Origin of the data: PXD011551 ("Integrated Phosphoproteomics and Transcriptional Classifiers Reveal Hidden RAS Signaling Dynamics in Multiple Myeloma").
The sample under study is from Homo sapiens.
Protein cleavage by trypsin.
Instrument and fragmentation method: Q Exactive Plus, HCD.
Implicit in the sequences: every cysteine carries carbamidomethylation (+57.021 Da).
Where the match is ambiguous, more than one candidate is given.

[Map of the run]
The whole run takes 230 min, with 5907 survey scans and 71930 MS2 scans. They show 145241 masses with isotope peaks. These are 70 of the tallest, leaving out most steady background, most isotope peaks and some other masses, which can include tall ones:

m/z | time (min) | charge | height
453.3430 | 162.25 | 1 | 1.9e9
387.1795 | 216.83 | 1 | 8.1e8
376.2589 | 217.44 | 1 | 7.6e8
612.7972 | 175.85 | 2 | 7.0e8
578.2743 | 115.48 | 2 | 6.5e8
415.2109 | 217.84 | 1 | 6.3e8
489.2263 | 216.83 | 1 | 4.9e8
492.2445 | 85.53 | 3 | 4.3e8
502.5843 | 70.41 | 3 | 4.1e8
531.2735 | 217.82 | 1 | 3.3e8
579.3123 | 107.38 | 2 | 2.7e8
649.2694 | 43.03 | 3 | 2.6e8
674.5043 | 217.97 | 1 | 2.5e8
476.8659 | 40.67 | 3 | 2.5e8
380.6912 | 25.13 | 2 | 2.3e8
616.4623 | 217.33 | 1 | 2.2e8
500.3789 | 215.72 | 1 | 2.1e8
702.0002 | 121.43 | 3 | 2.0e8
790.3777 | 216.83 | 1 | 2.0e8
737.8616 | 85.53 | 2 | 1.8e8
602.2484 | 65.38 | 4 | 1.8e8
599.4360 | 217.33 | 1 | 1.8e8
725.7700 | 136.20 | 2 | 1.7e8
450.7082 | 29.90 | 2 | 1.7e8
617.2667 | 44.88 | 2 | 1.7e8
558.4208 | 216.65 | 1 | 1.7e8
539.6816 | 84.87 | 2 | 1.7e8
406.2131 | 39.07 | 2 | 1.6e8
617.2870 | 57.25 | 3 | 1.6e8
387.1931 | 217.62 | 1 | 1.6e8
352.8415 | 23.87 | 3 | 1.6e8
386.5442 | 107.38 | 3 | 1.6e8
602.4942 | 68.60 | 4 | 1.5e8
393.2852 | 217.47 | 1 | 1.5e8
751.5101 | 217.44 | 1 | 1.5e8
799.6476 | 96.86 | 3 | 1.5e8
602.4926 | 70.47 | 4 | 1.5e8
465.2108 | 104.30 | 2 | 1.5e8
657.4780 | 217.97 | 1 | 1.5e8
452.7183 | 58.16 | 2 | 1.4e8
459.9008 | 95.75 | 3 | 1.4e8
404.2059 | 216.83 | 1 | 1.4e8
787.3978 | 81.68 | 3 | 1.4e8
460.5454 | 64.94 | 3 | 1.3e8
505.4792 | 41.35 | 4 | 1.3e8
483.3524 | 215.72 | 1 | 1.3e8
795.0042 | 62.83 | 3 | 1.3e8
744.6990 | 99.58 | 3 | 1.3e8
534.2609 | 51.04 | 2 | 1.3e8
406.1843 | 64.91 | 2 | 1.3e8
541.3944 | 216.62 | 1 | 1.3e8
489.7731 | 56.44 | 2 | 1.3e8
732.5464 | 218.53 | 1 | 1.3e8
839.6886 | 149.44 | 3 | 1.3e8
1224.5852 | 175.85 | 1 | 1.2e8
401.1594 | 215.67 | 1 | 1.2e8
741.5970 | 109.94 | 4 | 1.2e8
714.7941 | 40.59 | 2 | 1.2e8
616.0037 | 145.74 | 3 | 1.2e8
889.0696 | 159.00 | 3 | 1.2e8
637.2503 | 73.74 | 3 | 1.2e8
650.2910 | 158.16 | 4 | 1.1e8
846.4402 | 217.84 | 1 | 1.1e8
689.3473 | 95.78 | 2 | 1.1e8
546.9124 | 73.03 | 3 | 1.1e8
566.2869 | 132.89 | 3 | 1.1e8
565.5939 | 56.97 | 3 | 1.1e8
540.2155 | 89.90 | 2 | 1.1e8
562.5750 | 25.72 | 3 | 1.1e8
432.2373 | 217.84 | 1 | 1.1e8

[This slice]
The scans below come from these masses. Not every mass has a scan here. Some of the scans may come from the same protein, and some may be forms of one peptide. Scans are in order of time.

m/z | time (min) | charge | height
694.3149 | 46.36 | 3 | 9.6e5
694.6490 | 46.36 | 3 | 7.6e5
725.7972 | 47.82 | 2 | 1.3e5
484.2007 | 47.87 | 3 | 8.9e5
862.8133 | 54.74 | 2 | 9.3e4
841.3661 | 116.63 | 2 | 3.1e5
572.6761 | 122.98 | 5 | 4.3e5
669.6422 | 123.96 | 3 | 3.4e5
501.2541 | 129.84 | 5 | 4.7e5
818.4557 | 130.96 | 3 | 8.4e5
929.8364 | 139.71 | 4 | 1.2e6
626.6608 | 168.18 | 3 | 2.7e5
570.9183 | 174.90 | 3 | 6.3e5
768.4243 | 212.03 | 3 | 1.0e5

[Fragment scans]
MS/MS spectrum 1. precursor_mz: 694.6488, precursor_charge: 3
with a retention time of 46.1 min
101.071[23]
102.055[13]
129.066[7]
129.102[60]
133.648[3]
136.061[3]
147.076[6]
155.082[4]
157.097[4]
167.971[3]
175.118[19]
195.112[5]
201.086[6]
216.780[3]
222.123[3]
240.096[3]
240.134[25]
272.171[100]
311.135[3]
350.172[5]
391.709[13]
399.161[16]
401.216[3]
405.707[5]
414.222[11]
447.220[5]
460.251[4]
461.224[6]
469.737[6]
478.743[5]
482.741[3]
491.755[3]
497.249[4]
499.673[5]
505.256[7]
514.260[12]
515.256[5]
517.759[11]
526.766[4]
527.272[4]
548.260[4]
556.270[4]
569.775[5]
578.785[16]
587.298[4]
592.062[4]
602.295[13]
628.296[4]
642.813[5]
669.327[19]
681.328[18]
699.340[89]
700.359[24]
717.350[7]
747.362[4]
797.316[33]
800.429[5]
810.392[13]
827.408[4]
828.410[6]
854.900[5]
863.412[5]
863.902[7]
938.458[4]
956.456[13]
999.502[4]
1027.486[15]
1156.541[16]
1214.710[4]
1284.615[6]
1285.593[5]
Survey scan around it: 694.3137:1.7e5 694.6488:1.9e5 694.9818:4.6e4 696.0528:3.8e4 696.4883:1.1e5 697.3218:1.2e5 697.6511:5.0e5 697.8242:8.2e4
Peak assignments: {"272.171": "y2", "699.340": "y7-H3PO4", "797.316": "y7", "240.134": "b2-H2O", "101.071": "imm Q", "175.118": "y1", "1156.541": "b10", "399.161": "y7++", "578.785": "b10++", "1027.486": "y10-H3PO4", "602.295": "y6-H3PO4", "102.055": "a1", "514.260": "b9++", "505.256": "b9-H2O++", "469.737": "b8-H2O++", "201.086": "AE internal", "1284.615": "b11", "828.410": "b7", "515.256": "y5-H3PO4", "642.813": "b11++", "350.172": "y7-H3PO4++", "863.412": "y16-H3PO4++", "405.707": "b7-H2O++", "569.775": "b10-H2O++", "478.743": "b8++", "938.458": "b8-H2O", "827.408": "y8-H3PO4"}
ID: EKADREVQAEQPSSSS[+79.9663]PR at M+1 (85%); alternatively EKADREVQAEQPSSS[+79.9663]SPR at M+1 (5%); alternatively EKADREVQAEQPSS[+79.9663]SSPR at M+1 (5%)
Same sequence; the site is what is uncertain.
Protein: RNA-binding motif protein, X-linked 2 (RBMX2, Q9Y388)

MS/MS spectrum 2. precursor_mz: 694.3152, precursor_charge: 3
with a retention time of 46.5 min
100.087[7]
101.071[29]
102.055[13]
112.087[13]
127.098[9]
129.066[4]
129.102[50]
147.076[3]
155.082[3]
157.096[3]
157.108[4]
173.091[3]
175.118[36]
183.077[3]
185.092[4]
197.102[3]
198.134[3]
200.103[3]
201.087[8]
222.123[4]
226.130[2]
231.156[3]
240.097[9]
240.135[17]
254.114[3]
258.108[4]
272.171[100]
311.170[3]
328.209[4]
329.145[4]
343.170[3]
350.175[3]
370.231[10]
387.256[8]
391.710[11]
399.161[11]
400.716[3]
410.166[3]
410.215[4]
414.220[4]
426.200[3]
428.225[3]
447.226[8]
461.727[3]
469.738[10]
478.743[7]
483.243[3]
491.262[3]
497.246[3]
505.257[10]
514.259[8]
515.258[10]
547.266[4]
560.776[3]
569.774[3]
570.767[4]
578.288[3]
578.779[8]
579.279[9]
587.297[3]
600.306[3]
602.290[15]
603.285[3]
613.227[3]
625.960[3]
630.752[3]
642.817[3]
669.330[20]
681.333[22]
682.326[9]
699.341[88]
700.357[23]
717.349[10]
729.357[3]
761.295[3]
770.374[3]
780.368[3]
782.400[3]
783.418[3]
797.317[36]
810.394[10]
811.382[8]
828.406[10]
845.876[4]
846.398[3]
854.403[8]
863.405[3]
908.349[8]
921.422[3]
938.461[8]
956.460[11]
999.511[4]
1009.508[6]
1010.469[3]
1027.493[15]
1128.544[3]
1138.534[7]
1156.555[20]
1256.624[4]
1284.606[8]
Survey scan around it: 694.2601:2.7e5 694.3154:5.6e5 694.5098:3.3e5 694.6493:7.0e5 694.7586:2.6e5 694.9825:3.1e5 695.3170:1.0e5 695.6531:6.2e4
Peak assignments: {"272.171": "y2", "699.341": "y7-H3PO4", "175.118": "y1", "797.317": "y7", "101.071": "imm Q", "1156.555": "b10", "240.135": "b2-H2O", "602.290": "y6-H3PO4", "1027.493": "y10-H3PO4", "112.087": "imm R-NH3", "102.055": "a1", "399.161": "y7++", "828.406": "b7", "515.258": "y5-H3PO4", "469.738": "b8-H2O++", "505.257": "b9-H2O++", "240.097": "EQ-H2O internal", "579.279": "b10++ M+1", "682.326": "b12-H2O++", "908.349": "y8-NH3", "201.087": "AE internal", "514.259": "b9++", "811.382": "b7-NH3", "1284.606": "b11", "578.779": "b10++", "938.461": "b8-H2O", "478.743": "b8++", "1138.534": "b10-H2O", "1009.508": "b9-H2O", "157.108": "y1-H2O", "329.145": "QAE internal", "185.092": "PS internal", "258.108": "EQ internal", "1256.624": "a11", "157.096": "PS-CO internal", "311.170": "b3-H2O", "613.227": "y5", "569.774": "b10-H2O++", "600.306": "b5", "350.175": "y7-H3PO4++", "770.374": "y14-H3PO4++", "863.405": "y16-H3PO4++", "173.091": "AE-CO internal", "426.200": "b4-H2O", "642.817": "b11++", "200.103": "QA internal", "729.357": "b6", "428.225": "y4-H3PO4", "183.077": "AE-H2O internal", "343.170": "ADR internal"}
ID: EKADREVQAEQPSSSS[+79.9663]PR (85%); alternatively EKADREVQAEQPSSS[+79.9663]SPR (10%)
Same sequence; the site is what is uncertain.
Protein: RNA-binding motif protein, X-linked 2 (RBMX2, Q9Y388)

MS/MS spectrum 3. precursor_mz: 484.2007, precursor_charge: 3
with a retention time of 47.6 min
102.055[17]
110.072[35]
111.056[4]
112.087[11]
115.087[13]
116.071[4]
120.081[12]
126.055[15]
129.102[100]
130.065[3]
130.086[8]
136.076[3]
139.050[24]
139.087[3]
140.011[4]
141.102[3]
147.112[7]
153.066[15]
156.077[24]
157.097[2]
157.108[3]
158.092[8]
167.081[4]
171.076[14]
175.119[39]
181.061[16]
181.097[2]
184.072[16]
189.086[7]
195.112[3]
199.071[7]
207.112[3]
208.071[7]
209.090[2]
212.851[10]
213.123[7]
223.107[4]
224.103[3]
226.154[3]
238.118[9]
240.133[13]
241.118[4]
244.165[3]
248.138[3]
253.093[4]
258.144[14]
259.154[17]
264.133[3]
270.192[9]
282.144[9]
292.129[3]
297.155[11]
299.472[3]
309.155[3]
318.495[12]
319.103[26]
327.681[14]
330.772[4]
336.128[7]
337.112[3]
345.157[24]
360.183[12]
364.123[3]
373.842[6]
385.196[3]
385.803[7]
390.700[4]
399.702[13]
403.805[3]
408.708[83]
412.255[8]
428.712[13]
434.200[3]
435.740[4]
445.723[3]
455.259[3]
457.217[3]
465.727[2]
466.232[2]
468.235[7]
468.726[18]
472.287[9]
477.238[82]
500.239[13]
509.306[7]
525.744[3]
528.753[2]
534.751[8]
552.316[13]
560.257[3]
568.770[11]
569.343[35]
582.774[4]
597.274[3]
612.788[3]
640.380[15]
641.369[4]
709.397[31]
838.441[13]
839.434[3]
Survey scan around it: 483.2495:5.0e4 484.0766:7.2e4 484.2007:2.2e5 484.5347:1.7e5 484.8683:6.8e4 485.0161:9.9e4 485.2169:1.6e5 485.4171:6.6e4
Peak assignments: {"477.238": "y7++", "110.072": "imm H", "156.077": "y1", "468.726": "y7-NH3++", "102.055": "a1", "327.681": "y4++", "428.712": "y6++", "112.087": "imm R-NH3", "568.770": "y9-H3PO4++", "199.071": "b2-H2O", "189.086": "a2", "468.235": "y7-H2O++", "241.118": "y3-NH3++", "525.744": "y8-NH3++", "385.196": "y5++"}
ID: ESS[+79.9663]NPSDRWRH (85%); alternatively ES[+79.9663]SNPSDRWRH (15%)
Same sequence; the site is what is uncertain.
Protein: RNA-binding motif protein, X-linked 2 (RBMX2, Q9Y388)

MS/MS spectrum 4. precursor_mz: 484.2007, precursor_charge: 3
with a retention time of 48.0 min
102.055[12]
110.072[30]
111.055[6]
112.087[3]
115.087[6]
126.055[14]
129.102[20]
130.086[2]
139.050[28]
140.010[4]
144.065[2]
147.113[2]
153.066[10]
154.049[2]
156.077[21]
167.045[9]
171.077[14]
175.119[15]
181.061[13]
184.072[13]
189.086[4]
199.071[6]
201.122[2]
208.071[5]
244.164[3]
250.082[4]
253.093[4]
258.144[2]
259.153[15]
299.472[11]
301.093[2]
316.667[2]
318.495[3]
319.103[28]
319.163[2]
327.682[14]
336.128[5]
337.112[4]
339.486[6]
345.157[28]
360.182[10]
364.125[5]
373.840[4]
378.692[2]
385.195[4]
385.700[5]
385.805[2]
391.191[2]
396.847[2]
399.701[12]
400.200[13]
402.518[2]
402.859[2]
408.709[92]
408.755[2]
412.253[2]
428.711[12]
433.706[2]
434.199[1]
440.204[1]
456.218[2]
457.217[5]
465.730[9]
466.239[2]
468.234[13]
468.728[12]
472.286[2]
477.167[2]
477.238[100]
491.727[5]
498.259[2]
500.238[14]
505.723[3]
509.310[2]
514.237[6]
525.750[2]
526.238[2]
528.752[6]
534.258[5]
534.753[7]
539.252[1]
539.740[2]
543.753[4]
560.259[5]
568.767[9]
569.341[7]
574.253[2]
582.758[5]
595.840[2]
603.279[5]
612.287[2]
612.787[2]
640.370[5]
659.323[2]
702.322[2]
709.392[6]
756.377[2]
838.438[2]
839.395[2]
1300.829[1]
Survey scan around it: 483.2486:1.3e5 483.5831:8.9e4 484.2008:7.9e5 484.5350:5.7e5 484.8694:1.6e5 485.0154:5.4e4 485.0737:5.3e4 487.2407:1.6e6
Same precursor as scan 3 and at about the same time. Shared peaks include that scan's y1, y4++, y5++, y6++ and y7++.
Peak assignments: {"477.238": "y7++", "110.072": "imm H", "156.077": "y1", "327.682": "y4++", "468.234": "y7-H2O++", "428.711": "y6++", "468.728": "y7-NH3++", "102.055": "a1", "568.767": "y9-H3PO4++", "199.071": "b2-H2O", "534.258": "y8++", "385.195": "y5++", "189.086": "a2", "112.087": "imm R-NH3", "612.787": "y10-H3PO4++ M+1", "839.395": "y6-NH3", "612.287": "y10-H3PO4++", "477.167": "b8++", "498.259": "y3", "456.218": "PSDR internal", "525.750": "y8-NH3++"}
ID: ESS[+79.9663]NPSDRWRH (85%); alternatively ES[+79.9663]SNPSDRWRH (10%)
Same sequence; the site is what is uncertain.
Protein: RNA-binding motif protein, X-linked 2 (RBMX2, Q9Y388)

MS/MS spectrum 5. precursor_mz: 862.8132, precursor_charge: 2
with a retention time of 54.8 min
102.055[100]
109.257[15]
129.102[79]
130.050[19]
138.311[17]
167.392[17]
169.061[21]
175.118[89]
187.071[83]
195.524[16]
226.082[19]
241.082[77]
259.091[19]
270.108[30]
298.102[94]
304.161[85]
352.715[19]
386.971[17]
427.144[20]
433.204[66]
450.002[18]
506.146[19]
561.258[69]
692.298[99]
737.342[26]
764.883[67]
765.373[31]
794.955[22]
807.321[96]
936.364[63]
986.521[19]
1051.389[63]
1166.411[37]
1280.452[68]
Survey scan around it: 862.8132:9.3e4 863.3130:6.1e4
Peak assignments: {"102.055": "a1", "692.298": "y5", "807.321": "y6", "298.102": "b3-H2O", "175.118": "y1", "304.161": "y2", "187.071": "b2", "241.082": "EE-H2O internal", "561.258": "y4", "1280.452": "y10", "433.204": "y3", "936.364": "y7", "1051.389": "y8", "1166.411": "y9", "169.061": "b2-H2O", "427.144": "b4-H2O", "259.091": "EE internal"}
ID: EGEENDDEDMQEER (99%)
Protein: DNA-directed RNA polymerase I subunit RPA1 (POLR1A, O95602)

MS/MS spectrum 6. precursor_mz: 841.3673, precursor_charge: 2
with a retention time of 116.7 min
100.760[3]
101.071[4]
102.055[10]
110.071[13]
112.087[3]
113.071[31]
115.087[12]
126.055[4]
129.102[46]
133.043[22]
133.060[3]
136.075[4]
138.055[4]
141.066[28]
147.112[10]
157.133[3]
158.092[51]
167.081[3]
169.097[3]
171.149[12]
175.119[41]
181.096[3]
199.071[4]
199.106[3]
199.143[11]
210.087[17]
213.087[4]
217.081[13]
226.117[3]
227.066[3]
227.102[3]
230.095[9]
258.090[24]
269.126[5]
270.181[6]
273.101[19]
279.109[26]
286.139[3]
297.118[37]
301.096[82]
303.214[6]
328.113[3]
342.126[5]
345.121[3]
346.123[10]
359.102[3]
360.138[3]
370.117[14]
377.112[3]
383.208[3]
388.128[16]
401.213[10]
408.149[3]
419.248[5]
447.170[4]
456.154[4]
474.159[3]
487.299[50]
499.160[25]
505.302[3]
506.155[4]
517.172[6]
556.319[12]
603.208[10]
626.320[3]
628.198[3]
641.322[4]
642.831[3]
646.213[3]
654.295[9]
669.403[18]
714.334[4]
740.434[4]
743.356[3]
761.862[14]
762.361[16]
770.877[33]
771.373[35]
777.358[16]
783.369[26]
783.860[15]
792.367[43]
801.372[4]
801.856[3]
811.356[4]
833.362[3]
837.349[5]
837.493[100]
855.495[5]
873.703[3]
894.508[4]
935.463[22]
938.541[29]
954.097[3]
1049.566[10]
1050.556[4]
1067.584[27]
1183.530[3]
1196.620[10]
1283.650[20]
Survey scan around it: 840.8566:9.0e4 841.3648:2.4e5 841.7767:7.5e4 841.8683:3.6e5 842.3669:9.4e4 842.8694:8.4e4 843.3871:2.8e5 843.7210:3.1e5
Peak assignments: nothing assigned
ID: no reliable match

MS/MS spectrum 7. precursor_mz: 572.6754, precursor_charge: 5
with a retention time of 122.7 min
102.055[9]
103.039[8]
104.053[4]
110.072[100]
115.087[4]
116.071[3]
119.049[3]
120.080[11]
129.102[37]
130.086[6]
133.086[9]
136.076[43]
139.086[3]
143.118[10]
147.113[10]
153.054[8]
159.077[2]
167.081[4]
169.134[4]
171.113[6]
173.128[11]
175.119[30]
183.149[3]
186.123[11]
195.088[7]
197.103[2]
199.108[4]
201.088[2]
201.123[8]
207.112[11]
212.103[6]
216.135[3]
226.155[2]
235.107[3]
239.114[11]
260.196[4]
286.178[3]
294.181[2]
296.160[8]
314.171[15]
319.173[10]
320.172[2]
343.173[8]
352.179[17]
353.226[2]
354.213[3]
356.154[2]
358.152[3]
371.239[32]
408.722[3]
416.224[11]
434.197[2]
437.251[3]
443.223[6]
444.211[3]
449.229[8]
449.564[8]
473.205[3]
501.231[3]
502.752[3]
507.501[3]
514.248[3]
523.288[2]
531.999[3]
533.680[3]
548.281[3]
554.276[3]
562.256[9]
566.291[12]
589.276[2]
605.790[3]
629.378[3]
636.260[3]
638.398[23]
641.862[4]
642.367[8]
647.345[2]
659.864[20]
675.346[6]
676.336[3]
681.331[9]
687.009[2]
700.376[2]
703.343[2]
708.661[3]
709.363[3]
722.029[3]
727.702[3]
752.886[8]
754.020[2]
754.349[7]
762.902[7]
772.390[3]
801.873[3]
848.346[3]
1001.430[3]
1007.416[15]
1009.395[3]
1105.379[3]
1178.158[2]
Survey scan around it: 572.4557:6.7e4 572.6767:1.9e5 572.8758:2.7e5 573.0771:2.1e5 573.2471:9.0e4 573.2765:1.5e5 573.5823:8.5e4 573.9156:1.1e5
Peak assignments: {"110.072": "imm H", "371.239": "y3", "175.119": "y1", "638.398": "y6", "659.864": "y12-H3PO4++", "352.179": "b6++", "566.291": "b5", "239.114": "b2", "186.123": "y3++", "102.055": "imm E", "343.173": "b6-H2O++", "548.281": "b5-H2O", "437.251": "b4", "354.213": "y3-NH3", "408.722": "b7++", "703.343": "b6", "320.172": "b3-H2O"}
ID: HTVVEHLVSHHS[+79.9663]PQRTES[+79.9663]PGIPVR (60%); alternatively HTVVEHLVS[+79.9663]HHSPQRTES[+79.9663]PGIPVR (20%); alternatively HTVVEHLVSHHS[+79.9663]PQRT[+79.9663]ESPGIPVR (5%); alternatively another sequence or form (15%)
Same sequence; the site is what is uncertain.
Protein: Zinc finger protein 362 (ZNF362, Q5T0B9)

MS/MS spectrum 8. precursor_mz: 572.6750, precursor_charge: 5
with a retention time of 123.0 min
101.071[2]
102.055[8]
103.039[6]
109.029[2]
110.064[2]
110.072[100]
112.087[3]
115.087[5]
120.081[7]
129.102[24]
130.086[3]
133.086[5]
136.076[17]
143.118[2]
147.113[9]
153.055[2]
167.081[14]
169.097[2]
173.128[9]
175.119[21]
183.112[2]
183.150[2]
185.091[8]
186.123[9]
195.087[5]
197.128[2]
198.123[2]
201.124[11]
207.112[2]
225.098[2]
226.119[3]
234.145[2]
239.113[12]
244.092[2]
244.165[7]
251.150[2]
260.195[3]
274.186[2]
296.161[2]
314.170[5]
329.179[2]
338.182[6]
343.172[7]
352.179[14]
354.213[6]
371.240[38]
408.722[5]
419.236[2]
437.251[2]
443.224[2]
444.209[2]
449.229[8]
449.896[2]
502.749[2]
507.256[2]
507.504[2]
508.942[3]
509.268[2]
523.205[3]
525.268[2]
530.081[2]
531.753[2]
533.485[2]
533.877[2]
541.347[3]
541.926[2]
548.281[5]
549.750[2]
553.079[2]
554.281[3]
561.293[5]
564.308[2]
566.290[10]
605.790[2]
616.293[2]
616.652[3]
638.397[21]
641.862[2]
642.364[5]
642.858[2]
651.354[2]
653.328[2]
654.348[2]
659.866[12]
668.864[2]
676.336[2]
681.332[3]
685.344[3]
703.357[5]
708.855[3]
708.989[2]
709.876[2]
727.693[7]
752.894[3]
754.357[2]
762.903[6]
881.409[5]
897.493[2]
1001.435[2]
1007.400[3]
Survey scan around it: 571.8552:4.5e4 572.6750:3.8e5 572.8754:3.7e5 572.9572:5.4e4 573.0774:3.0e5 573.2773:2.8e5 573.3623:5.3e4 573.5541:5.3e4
Peak assignments: {"110.072": "imm H", "371.240": "y3", "175.119": "y1", "638.397": "y6", "352.179": "b6++", "239.113": "b2", "659.866": "y12-H3PO4++", "201.124": "TV internal", "566.290": "b5", "173.128": "TV-CO internal", "186.123": "y3++", "102.055": "imm E", "343.172": "b6-H2O++", "338.182": "b3", "354.213": "y3-NH3", "408.722": "b7++", "561.293": "b10-H2O++", "703.357": "b6", "548.281": "b5-H2O", "685.344": "b6-H2O", "708.855": "y12++", "112.087": "imm R-NH3", "226.119": "PQ internal", "541.347": "y5", "437.251": "b4", "274.186": "y2", "101.071": "imm Q", "197.128": "PV internal", "183.112": "TV-H2O internal", "419.236": "b4-H2O", "897.493": "b8-H2O", "198.123": "PQ-CO internal", "553.079": "parent-H3PO4^5", "251.150": "HL internal", "225.098": "SH internal"}
ID: HTVVEHLVSHHS[+79.9663]PQRTES[+79.9663]PGIPVR (45%); alternatively HTVVEHLVS[+79.9663]HHSPQRTES[+79.9663]PGIPVR (40%); alternatively HTVVEHLVSHHS[+79.9663]PQRT[+79.9663]ESPGIPVR (5%); alternatively HTVVEHLVS[+79.9663]HHSPQRT[+79.9663]ESPGIPVR (5%)
Same sequence; the site is what is uncertain.
Protein: Zinc finger protein 362 (ZNF362, Q5T0B9)

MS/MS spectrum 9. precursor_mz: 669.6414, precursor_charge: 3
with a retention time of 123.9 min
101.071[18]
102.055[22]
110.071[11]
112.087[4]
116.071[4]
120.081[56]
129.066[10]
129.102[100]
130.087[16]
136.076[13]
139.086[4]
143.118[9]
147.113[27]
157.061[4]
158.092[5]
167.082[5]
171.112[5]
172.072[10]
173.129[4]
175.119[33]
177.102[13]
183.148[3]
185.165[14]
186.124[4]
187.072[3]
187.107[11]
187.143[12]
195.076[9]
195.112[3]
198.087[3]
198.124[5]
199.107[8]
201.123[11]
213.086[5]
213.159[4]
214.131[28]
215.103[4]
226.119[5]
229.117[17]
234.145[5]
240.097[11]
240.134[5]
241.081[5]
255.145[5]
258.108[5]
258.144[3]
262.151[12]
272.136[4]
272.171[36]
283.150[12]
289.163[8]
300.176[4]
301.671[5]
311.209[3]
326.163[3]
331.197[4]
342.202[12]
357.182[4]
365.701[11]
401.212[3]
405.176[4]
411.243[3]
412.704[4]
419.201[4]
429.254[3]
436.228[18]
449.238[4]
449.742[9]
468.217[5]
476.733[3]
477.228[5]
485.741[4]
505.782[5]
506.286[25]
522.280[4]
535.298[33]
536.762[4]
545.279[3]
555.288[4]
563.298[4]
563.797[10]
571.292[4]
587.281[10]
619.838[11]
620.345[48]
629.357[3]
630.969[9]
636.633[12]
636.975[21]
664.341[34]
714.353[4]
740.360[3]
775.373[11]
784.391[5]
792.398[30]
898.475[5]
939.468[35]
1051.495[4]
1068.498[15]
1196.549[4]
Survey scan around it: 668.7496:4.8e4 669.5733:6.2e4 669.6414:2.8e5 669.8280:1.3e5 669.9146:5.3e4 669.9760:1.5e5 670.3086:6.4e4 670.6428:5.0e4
Peak assignments: {"120.081": "imm F", "939.468": "y7", "664.341": "y5", "175.119": "y1", "535.298": "y4", "792.398": "y6", "214.131": "b2", "102.055": "imm E", "636.975": "parent-H3PO4+++", "101.071": "imm Q", "436.228": "y3", "1068.498": "y8", "283.150": "b3-H2O", "775.373": "y6-NH3", "289.163": "y2", "158.092": "y1-NH3", "419.201": "y3-NH3", "485.741": "b9-H3PO4++", "272.136": "y2-NH3", "1051.495": "y8-NH3", "112.087": "imm R-NH3", "357.182": "b7-H3PO4++", "405.176": "QEF internal", "1196.549": "y9", "411.243": "b4-H2O", "429.254": "b4"}
ID: RGSKS[+79.9663]SQQEFQEVFNR (55%); alternatively RGSKSS[+79.9663]QQEFQEVFNR (20%); alternatively RGS[+79.9663]KSSQQEFQEVFNR (20%)
Same sequence; the site is what is uncertain.
Protein: ATPase family gene 2 protein homolog B (AFG2B, Q9BVQ7)

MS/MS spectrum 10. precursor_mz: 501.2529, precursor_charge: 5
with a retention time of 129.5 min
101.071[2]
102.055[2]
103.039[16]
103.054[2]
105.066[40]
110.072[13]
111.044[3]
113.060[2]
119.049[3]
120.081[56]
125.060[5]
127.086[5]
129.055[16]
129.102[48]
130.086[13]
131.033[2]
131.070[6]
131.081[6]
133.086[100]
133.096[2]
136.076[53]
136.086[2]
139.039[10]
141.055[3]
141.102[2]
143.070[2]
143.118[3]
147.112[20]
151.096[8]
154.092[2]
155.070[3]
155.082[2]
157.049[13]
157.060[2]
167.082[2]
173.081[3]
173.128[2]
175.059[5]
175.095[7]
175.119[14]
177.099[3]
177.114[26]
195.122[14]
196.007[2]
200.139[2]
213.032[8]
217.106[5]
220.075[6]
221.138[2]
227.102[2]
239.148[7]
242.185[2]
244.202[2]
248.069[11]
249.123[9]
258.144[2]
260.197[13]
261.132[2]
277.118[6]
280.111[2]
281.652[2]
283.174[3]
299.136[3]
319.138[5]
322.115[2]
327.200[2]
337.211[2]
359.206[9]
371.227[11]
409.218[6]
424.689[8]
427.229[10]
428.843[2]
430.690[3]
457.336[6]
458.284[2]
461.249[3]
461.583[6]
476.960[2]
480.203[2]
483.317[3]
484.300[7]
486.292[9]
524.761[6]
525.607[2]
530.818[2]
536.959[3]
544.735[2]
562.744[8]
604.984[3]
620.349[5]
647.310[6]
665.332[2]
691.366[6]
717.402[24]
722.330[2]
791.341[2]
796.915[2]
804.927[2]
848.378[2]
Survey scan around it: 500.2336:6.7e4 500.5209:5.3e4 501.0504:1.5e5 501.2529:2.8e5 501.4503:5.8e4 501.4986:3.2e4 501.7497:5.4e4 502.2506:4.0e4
Peak assignments: {"133.086": "b3-H2O++", "120.081": "imm F", "136.076": "imm Y", "717.402": "y6", "175.119": "y1", "110.072": "imm H", "427.229": "b5", "359.206": "y6++", "691.366": "y12-H3PO4++", "409.218": "b5-H2O", "647.310": "b7", "620.349": "y5", "319.138": "GFN internal", "299.136": "GPSG internal", "283.174": "b3", "804.927": "y14-H3PO4++", "530.818": "y9++", "101.071": "imm Q", "796.915": "y13++"}
ID: KGPSGYGFNLHS[+79.9663]DKSKPGQFIR at M+2 (70%); alternatively KGPSGYGFNLHSDKS[+79.9663]KPGQFIR at M+2 (10%); alternatively another sequence or form (20%)
Same sequence; the site is what is uncertain.
Protein: Na(+)/H(+) exchange regulatory cofactor NHE-RF1 (NHERF1, O14745)

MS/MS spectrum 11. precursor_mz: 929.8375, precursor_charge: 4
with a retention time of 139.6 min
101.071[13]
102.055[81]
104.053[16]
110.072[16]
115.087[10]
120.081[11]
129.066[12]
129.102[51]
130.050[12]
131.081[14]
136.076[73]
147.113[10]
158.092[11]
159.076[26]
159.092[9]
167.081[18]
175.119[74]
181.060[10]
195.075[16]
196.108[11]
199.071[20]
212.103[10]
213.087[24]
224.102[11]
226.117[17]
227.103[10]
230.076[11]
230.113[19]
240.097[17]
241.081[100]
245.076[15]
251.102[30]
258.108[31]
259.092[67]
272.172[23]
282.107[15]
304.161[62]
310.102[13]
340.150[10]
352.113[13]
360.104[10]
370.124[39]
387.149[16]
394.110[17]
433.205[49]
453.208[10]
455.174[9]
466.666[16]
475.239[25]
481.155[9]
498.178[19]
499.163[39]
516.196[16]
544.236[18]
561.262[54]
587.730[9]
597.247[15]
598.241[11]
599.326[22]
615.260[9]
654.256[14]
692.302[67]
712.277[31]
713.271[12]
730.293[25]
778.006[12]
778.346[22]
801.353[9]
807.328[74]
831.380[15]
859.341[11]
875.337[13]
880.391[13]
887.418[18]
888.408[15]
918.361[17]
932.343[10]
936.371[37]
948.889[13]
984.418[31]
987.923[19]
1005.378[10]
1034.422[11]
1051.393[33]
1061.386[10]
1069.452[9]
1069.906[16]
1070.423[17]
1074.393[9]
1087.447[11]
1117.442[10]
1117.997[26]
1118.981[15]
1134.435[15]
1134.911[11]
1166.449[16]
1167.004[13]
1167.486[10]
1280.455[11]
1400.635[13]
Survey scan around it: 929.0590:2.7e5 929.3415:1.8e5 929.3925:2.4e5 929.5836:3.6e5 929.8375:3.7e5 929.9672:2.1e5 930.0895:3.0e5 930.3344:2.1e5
Peak assignments: {"241.081": "b2-NH3", "102.055": "imm E", "807.328": "y6", "175.119": "y1", "136.076": "imm Y", "259.092": "EE internal", "692.302": "y5", "304.161": "y2", "561.262": "y4", "433.205": "y3", "370.124": "b3-NH3", "499.163": "b4-NH3", "936.371": "y7", "1051.393": "y8", "258.108": "b2", "712.277": "b6-H2O", "730.293": "b6", "230.113": "a2", "498.178": "b4-H2O", "544.236": "y4-NH3", "240.097": "b2-H2O", "918.361": "y7-H2O", "516.196": "b4", "387.149": "b3", "1069.906": "y17++", "104.053": "imm M", "1134.435": "y18++", "245.076": "DE internal", "597.247": "b5-H2O", "875.337": "b7-H2O", "101.071": "a1", "713.271": "b6-NH3", "1280.455": "y10", "230.076": "ND internal", "158.092": "y1-NH3", "598.241": "b5-NH3", "1005.378": "y16++", "1061.386": "y17-NH3++", "360.104": "DDE internal", "932.343": "y15-NH3++", "615.260": "b5"}
ID: QEEEVDYES[+79.9663]EEEEEREGEENDDEDMQEER at M+2 (98%)
Protein: DNA-directed RNA polymerase I subunit RPA1 (POLR1A, O95602)

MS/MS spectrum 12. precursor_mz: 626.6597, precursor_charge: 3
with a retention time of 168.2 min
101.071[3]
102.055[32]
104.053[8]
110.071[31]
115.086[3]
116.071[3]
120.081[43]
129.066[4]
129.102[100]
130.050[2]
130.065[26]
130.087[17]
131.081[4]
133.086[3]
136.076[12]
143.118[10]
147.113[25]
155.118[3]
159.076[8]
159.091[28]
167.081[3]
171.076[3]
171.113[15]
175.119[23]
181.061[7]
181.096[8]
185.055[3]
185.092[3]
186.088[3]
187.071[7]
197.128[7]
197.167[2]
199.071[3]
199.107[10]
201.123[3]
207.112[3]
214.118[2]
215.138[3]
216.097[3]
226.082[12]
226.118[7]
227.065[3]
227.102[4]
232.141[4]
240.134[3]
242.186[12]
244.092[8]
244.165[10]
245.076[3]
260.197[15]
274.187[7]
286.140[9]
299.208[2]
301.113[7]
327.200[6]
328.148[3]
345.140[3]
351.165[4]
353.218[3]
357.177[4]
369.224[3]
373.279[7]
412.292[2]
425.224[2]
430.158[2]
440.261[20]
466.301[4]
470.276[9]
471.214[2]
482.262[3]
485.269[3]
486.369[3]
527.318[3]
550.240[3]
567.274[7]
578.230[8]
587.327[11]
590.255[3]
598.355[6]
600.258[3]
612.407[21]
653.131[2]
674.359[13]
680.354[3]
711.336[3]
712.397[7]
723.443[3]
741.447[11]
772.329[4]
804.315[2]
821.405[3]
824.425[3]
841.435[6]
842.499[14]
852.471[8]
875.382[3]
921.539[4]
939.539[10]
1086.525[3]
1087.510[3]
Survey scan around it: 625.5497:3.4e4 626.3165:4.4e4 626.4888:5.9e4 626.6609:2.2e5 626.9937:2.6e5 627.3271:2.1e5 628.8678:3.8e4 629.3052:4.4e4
Peak assignments: {"129.102": "y1-H2O", "102.055": "imm E", "147.113": "y1", "612.407": "y6-H3PO4", "130.087": "y1-NH3", "260.197": "y2", "842.499": "y8-H3PO4", "242.186": "b2", "741.447": "y7-H3PO4", "286.140": "GID internal", "470.276": "y9-H3PO4++", "712.397": "b7", "373.279": "y3", "301.113": "DAN internal", "841.435": "b8", "598.355": "b6", "357.177": "GIDA internal", "527.318": "b5", "328.148": "EPT internal", "486.369": "y4", "299.208": "b3", "412.292": "b4", "430.158": "DANE internal"}
ID: LKGIDANEPTEGS[+79.9663]ILLK (95%)
Protein: Sodium/hydrogen exchanger 9B2 (SLC9B2, Q86UD5)

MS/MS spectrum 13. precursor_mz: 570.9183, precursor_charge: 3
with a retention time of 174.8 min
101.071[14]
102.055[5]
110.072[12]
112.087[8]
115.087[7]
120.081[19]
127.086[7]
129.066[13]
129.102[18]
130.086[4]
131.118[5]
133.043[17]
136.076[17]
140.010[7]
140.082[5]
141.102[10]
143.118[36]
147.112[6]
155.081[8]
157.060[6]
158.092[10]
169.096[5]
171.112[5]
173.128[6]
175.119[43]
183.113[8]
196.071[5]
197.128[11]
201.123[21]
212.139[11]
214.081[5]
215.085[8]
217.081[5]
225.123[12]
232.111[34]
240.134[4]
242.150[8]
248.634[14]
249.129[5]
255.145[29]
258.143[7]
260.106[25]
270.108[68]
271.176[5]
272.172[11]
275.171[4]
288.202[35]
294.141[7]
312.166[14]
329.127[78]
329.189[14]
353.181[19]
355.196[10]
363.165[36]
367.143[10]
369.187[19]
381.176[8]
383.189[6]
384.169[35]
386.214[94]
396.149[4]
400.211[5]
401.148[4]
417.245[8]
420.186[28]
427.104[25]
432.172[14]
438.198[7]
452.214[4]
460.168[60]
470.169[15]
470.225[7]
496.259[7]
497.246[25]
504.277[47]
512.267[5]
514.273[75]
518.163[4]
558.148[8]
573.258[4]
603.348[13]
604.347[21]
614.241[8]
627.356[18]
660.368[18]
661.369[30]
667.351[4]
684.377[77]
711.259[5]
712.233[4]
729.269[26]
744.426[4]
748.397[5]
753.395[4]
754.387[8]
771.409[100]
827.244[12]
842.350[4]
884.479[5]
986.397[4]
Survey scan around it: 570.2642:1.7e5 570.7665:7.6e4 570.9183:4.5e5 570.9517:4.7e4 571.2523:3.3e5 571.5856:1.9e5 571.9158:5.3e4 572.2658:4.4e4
Peak assignments: {"771.409": "y8", "386.214": "y4", "329.127": "b3-H3PO4", "684.377": "y7", "514.273": "y5", "270.108": "PGD internal", "460.168": "b4-H3PO4", "175.119": "y1", "143.118": "GL-CO internal", "232.111": "a2", "255.145": "y2-NH3", "729.269": "b7-H3PO4", "427.104": "b3", "260.106": "b2", "497.246": "y5-NH3", "201.123": "IS internal", "369.187": "y4-NH3", "627.356": "y6", "133.043": "a1", "329.189": "y3", "101.071": "imm Q", "312.166": "y3-NH3", "827.244": "b7", "272.172": "y2", "158.092": "y1-NH3", "242.150": "LQ internal", "155.081": "PG internal", "558.148": "b4", "614.241": "b6-H3PO4", "183.113": "IS-H2O internal", "754.387": "y8-NH3", "112.087": "imm R-NH3", "258.143": "ISG internal", "127.086": "PG-CO internal", "470.225": "PGDIS internal", "173.128": "IS-CO internal", "383.189": "PGDI internal", "171.112": "GL internal", "249.129": "y5-NH3++", "753.395": "y8-H2O", "667.351": "y7-NH3", "401.148": "MPGD internal", "842.350": "b8-H3PO4", "240.134": "ISG-H2O internal", "986.397": "b10-H3PO4"}
ID: CVS[+79.9663]MPGDISGLQGGPR (99%)
Protein: Patatin-like phospholipase domain-containing protein 6 (PNPLA6, Q8IY17)

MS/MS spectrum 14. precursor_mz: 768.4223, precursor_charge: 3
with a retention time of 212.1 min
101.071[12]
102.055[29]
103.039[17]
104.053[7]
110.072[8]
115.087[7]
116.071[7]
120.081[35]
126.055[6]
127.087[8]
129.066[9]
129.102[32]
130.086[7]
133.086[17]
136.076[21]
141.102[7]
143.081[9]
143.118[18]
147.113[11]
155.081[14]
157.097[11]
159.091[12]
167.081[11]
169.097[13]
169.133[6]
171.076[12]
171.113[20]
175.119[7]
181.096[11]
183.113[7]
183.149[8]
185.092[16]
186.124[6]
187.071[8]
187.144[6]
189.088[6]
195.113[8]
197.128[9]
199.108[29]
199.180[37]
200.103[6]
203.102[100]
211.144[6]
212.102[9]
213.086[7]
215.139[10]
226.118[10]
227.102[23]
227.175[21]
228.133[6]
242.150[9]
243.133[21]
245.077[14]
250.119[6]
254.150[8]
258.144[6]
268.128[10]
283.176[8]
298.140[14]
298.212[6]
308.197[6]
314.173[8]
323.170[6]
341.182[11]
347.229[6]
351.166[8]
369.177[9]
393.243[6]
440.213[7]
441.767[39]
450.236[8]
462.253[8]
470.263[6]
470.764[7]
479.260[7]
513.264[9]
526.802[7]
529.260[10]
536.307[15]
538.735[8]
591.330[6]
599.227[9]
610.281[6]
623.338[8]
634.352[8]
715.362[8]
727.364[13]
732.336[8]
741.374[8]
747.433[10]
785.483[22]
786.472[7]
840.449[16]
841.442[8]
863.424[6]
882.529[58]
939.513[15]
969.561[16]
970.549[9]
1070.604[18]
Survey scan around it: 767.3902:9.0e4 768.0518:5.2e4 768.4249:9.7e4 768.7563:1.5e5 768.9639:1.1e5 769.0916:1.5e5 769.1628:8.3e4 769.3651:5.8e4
Peak assignments: {"882.529": "y8", "441.767": "y8++", "199.180": "a2", "129.102": "y1-H2O", "785.483": "y7", "227.175": "b2", "1070.604": "y10", "969.561": "y9", "536.307": "PPLLD internal", "147.113": "y1", "732.336": "b7-H2O", "462.253": "y4", "623.338": "PPLLDS internal", "526.802": "y10-H2O++", "130.086": "y1-NH3", "393.243": "y7++", "863.424": "b8", "347.229": "y3", "258.144": "ISG internal", "308.197": "PPL internal", "298.212": "b3"}
ID: LIASS[+79.9663]PTLISGITSPPLLDSIK (65%); alternatively LIAS[+79.9663]SPTLISGITSPPLLDSIK (15%); alternatively another sequence or form (20%)
Same sequence; the site is what is uncertain.
Protein: Zinc finger protein 362 (ZNF362, Q5T0B9), if the peptide is right

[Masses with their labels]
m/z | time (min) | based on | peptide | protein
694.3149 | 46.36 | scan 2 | EKADREVQAEQPSSSS[+79.9663]PR (site uncertain) | RBMX2
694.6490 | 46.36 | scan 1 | EKADREVQAEQPSSSS[+79.9663]PR at M+1 (site uncertain) | RBMX2
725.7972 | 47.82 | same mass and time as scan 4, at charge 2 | ESS[+79.9663]NPSDRWRH (site uncertain) | RBMX2
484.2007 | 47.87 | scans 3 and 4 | ESS[+79.9663]NPSDRWRH (site uncertain) | RBMX2
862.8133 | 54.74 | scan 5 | EGEENDDEDMQEER | POLR1A
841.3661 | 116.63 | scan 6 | unlabelled | -
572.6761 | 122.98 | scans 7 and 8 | HTVVEHLVSHHS[+79.9663]PQRTES[+79.9663]PGIPVR (site uncertain) | ZNF362
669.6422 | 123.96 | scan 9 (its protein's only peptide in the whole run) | RGSKS[+79.9663]SQQEFQEVFNR (site uncertain) | AFG2B (rests on one peptide)
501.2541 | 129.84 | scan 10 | KGPSGYGFNLHS[+79.9663]DKSKPGQFIR at M+2 (site uncertain) | NHERF1
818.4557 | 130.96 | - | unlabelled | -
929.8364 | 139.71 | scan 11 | QEEEVDYES[+79.9663]EEEEEREGEENDDEDMQEER at M+2 | POLR1A
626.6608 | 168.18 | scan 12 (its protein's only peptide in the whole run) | LKGIDANEPTEGS[+79.9663]ILLK | SLC9B2 (rests on one peptide)
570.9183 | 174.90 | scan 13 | CVS[+79.9663]MPGDISGLQGGPR | PNPLA6
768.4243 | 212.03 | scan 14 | LIASS[+79.9663]PTLISGITSPPLLDSIK (uncertain) | ZNF362, if the peptide is right

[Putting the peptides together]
- Scans 1, 2, 3 and 4: 2 peptides of RNA-binding motif protein, X-linked 2 (RBMX2, Q9Y388). These scans cover residues 173-190 and 312-322 of its 322 residues.
- Scans 5 and 11: 2 peptides of DNA-directed RNA polymerase I subunit RPA1 (POLR1A, O95602). These scans cover residues 1421-1449 of its 1720 residues.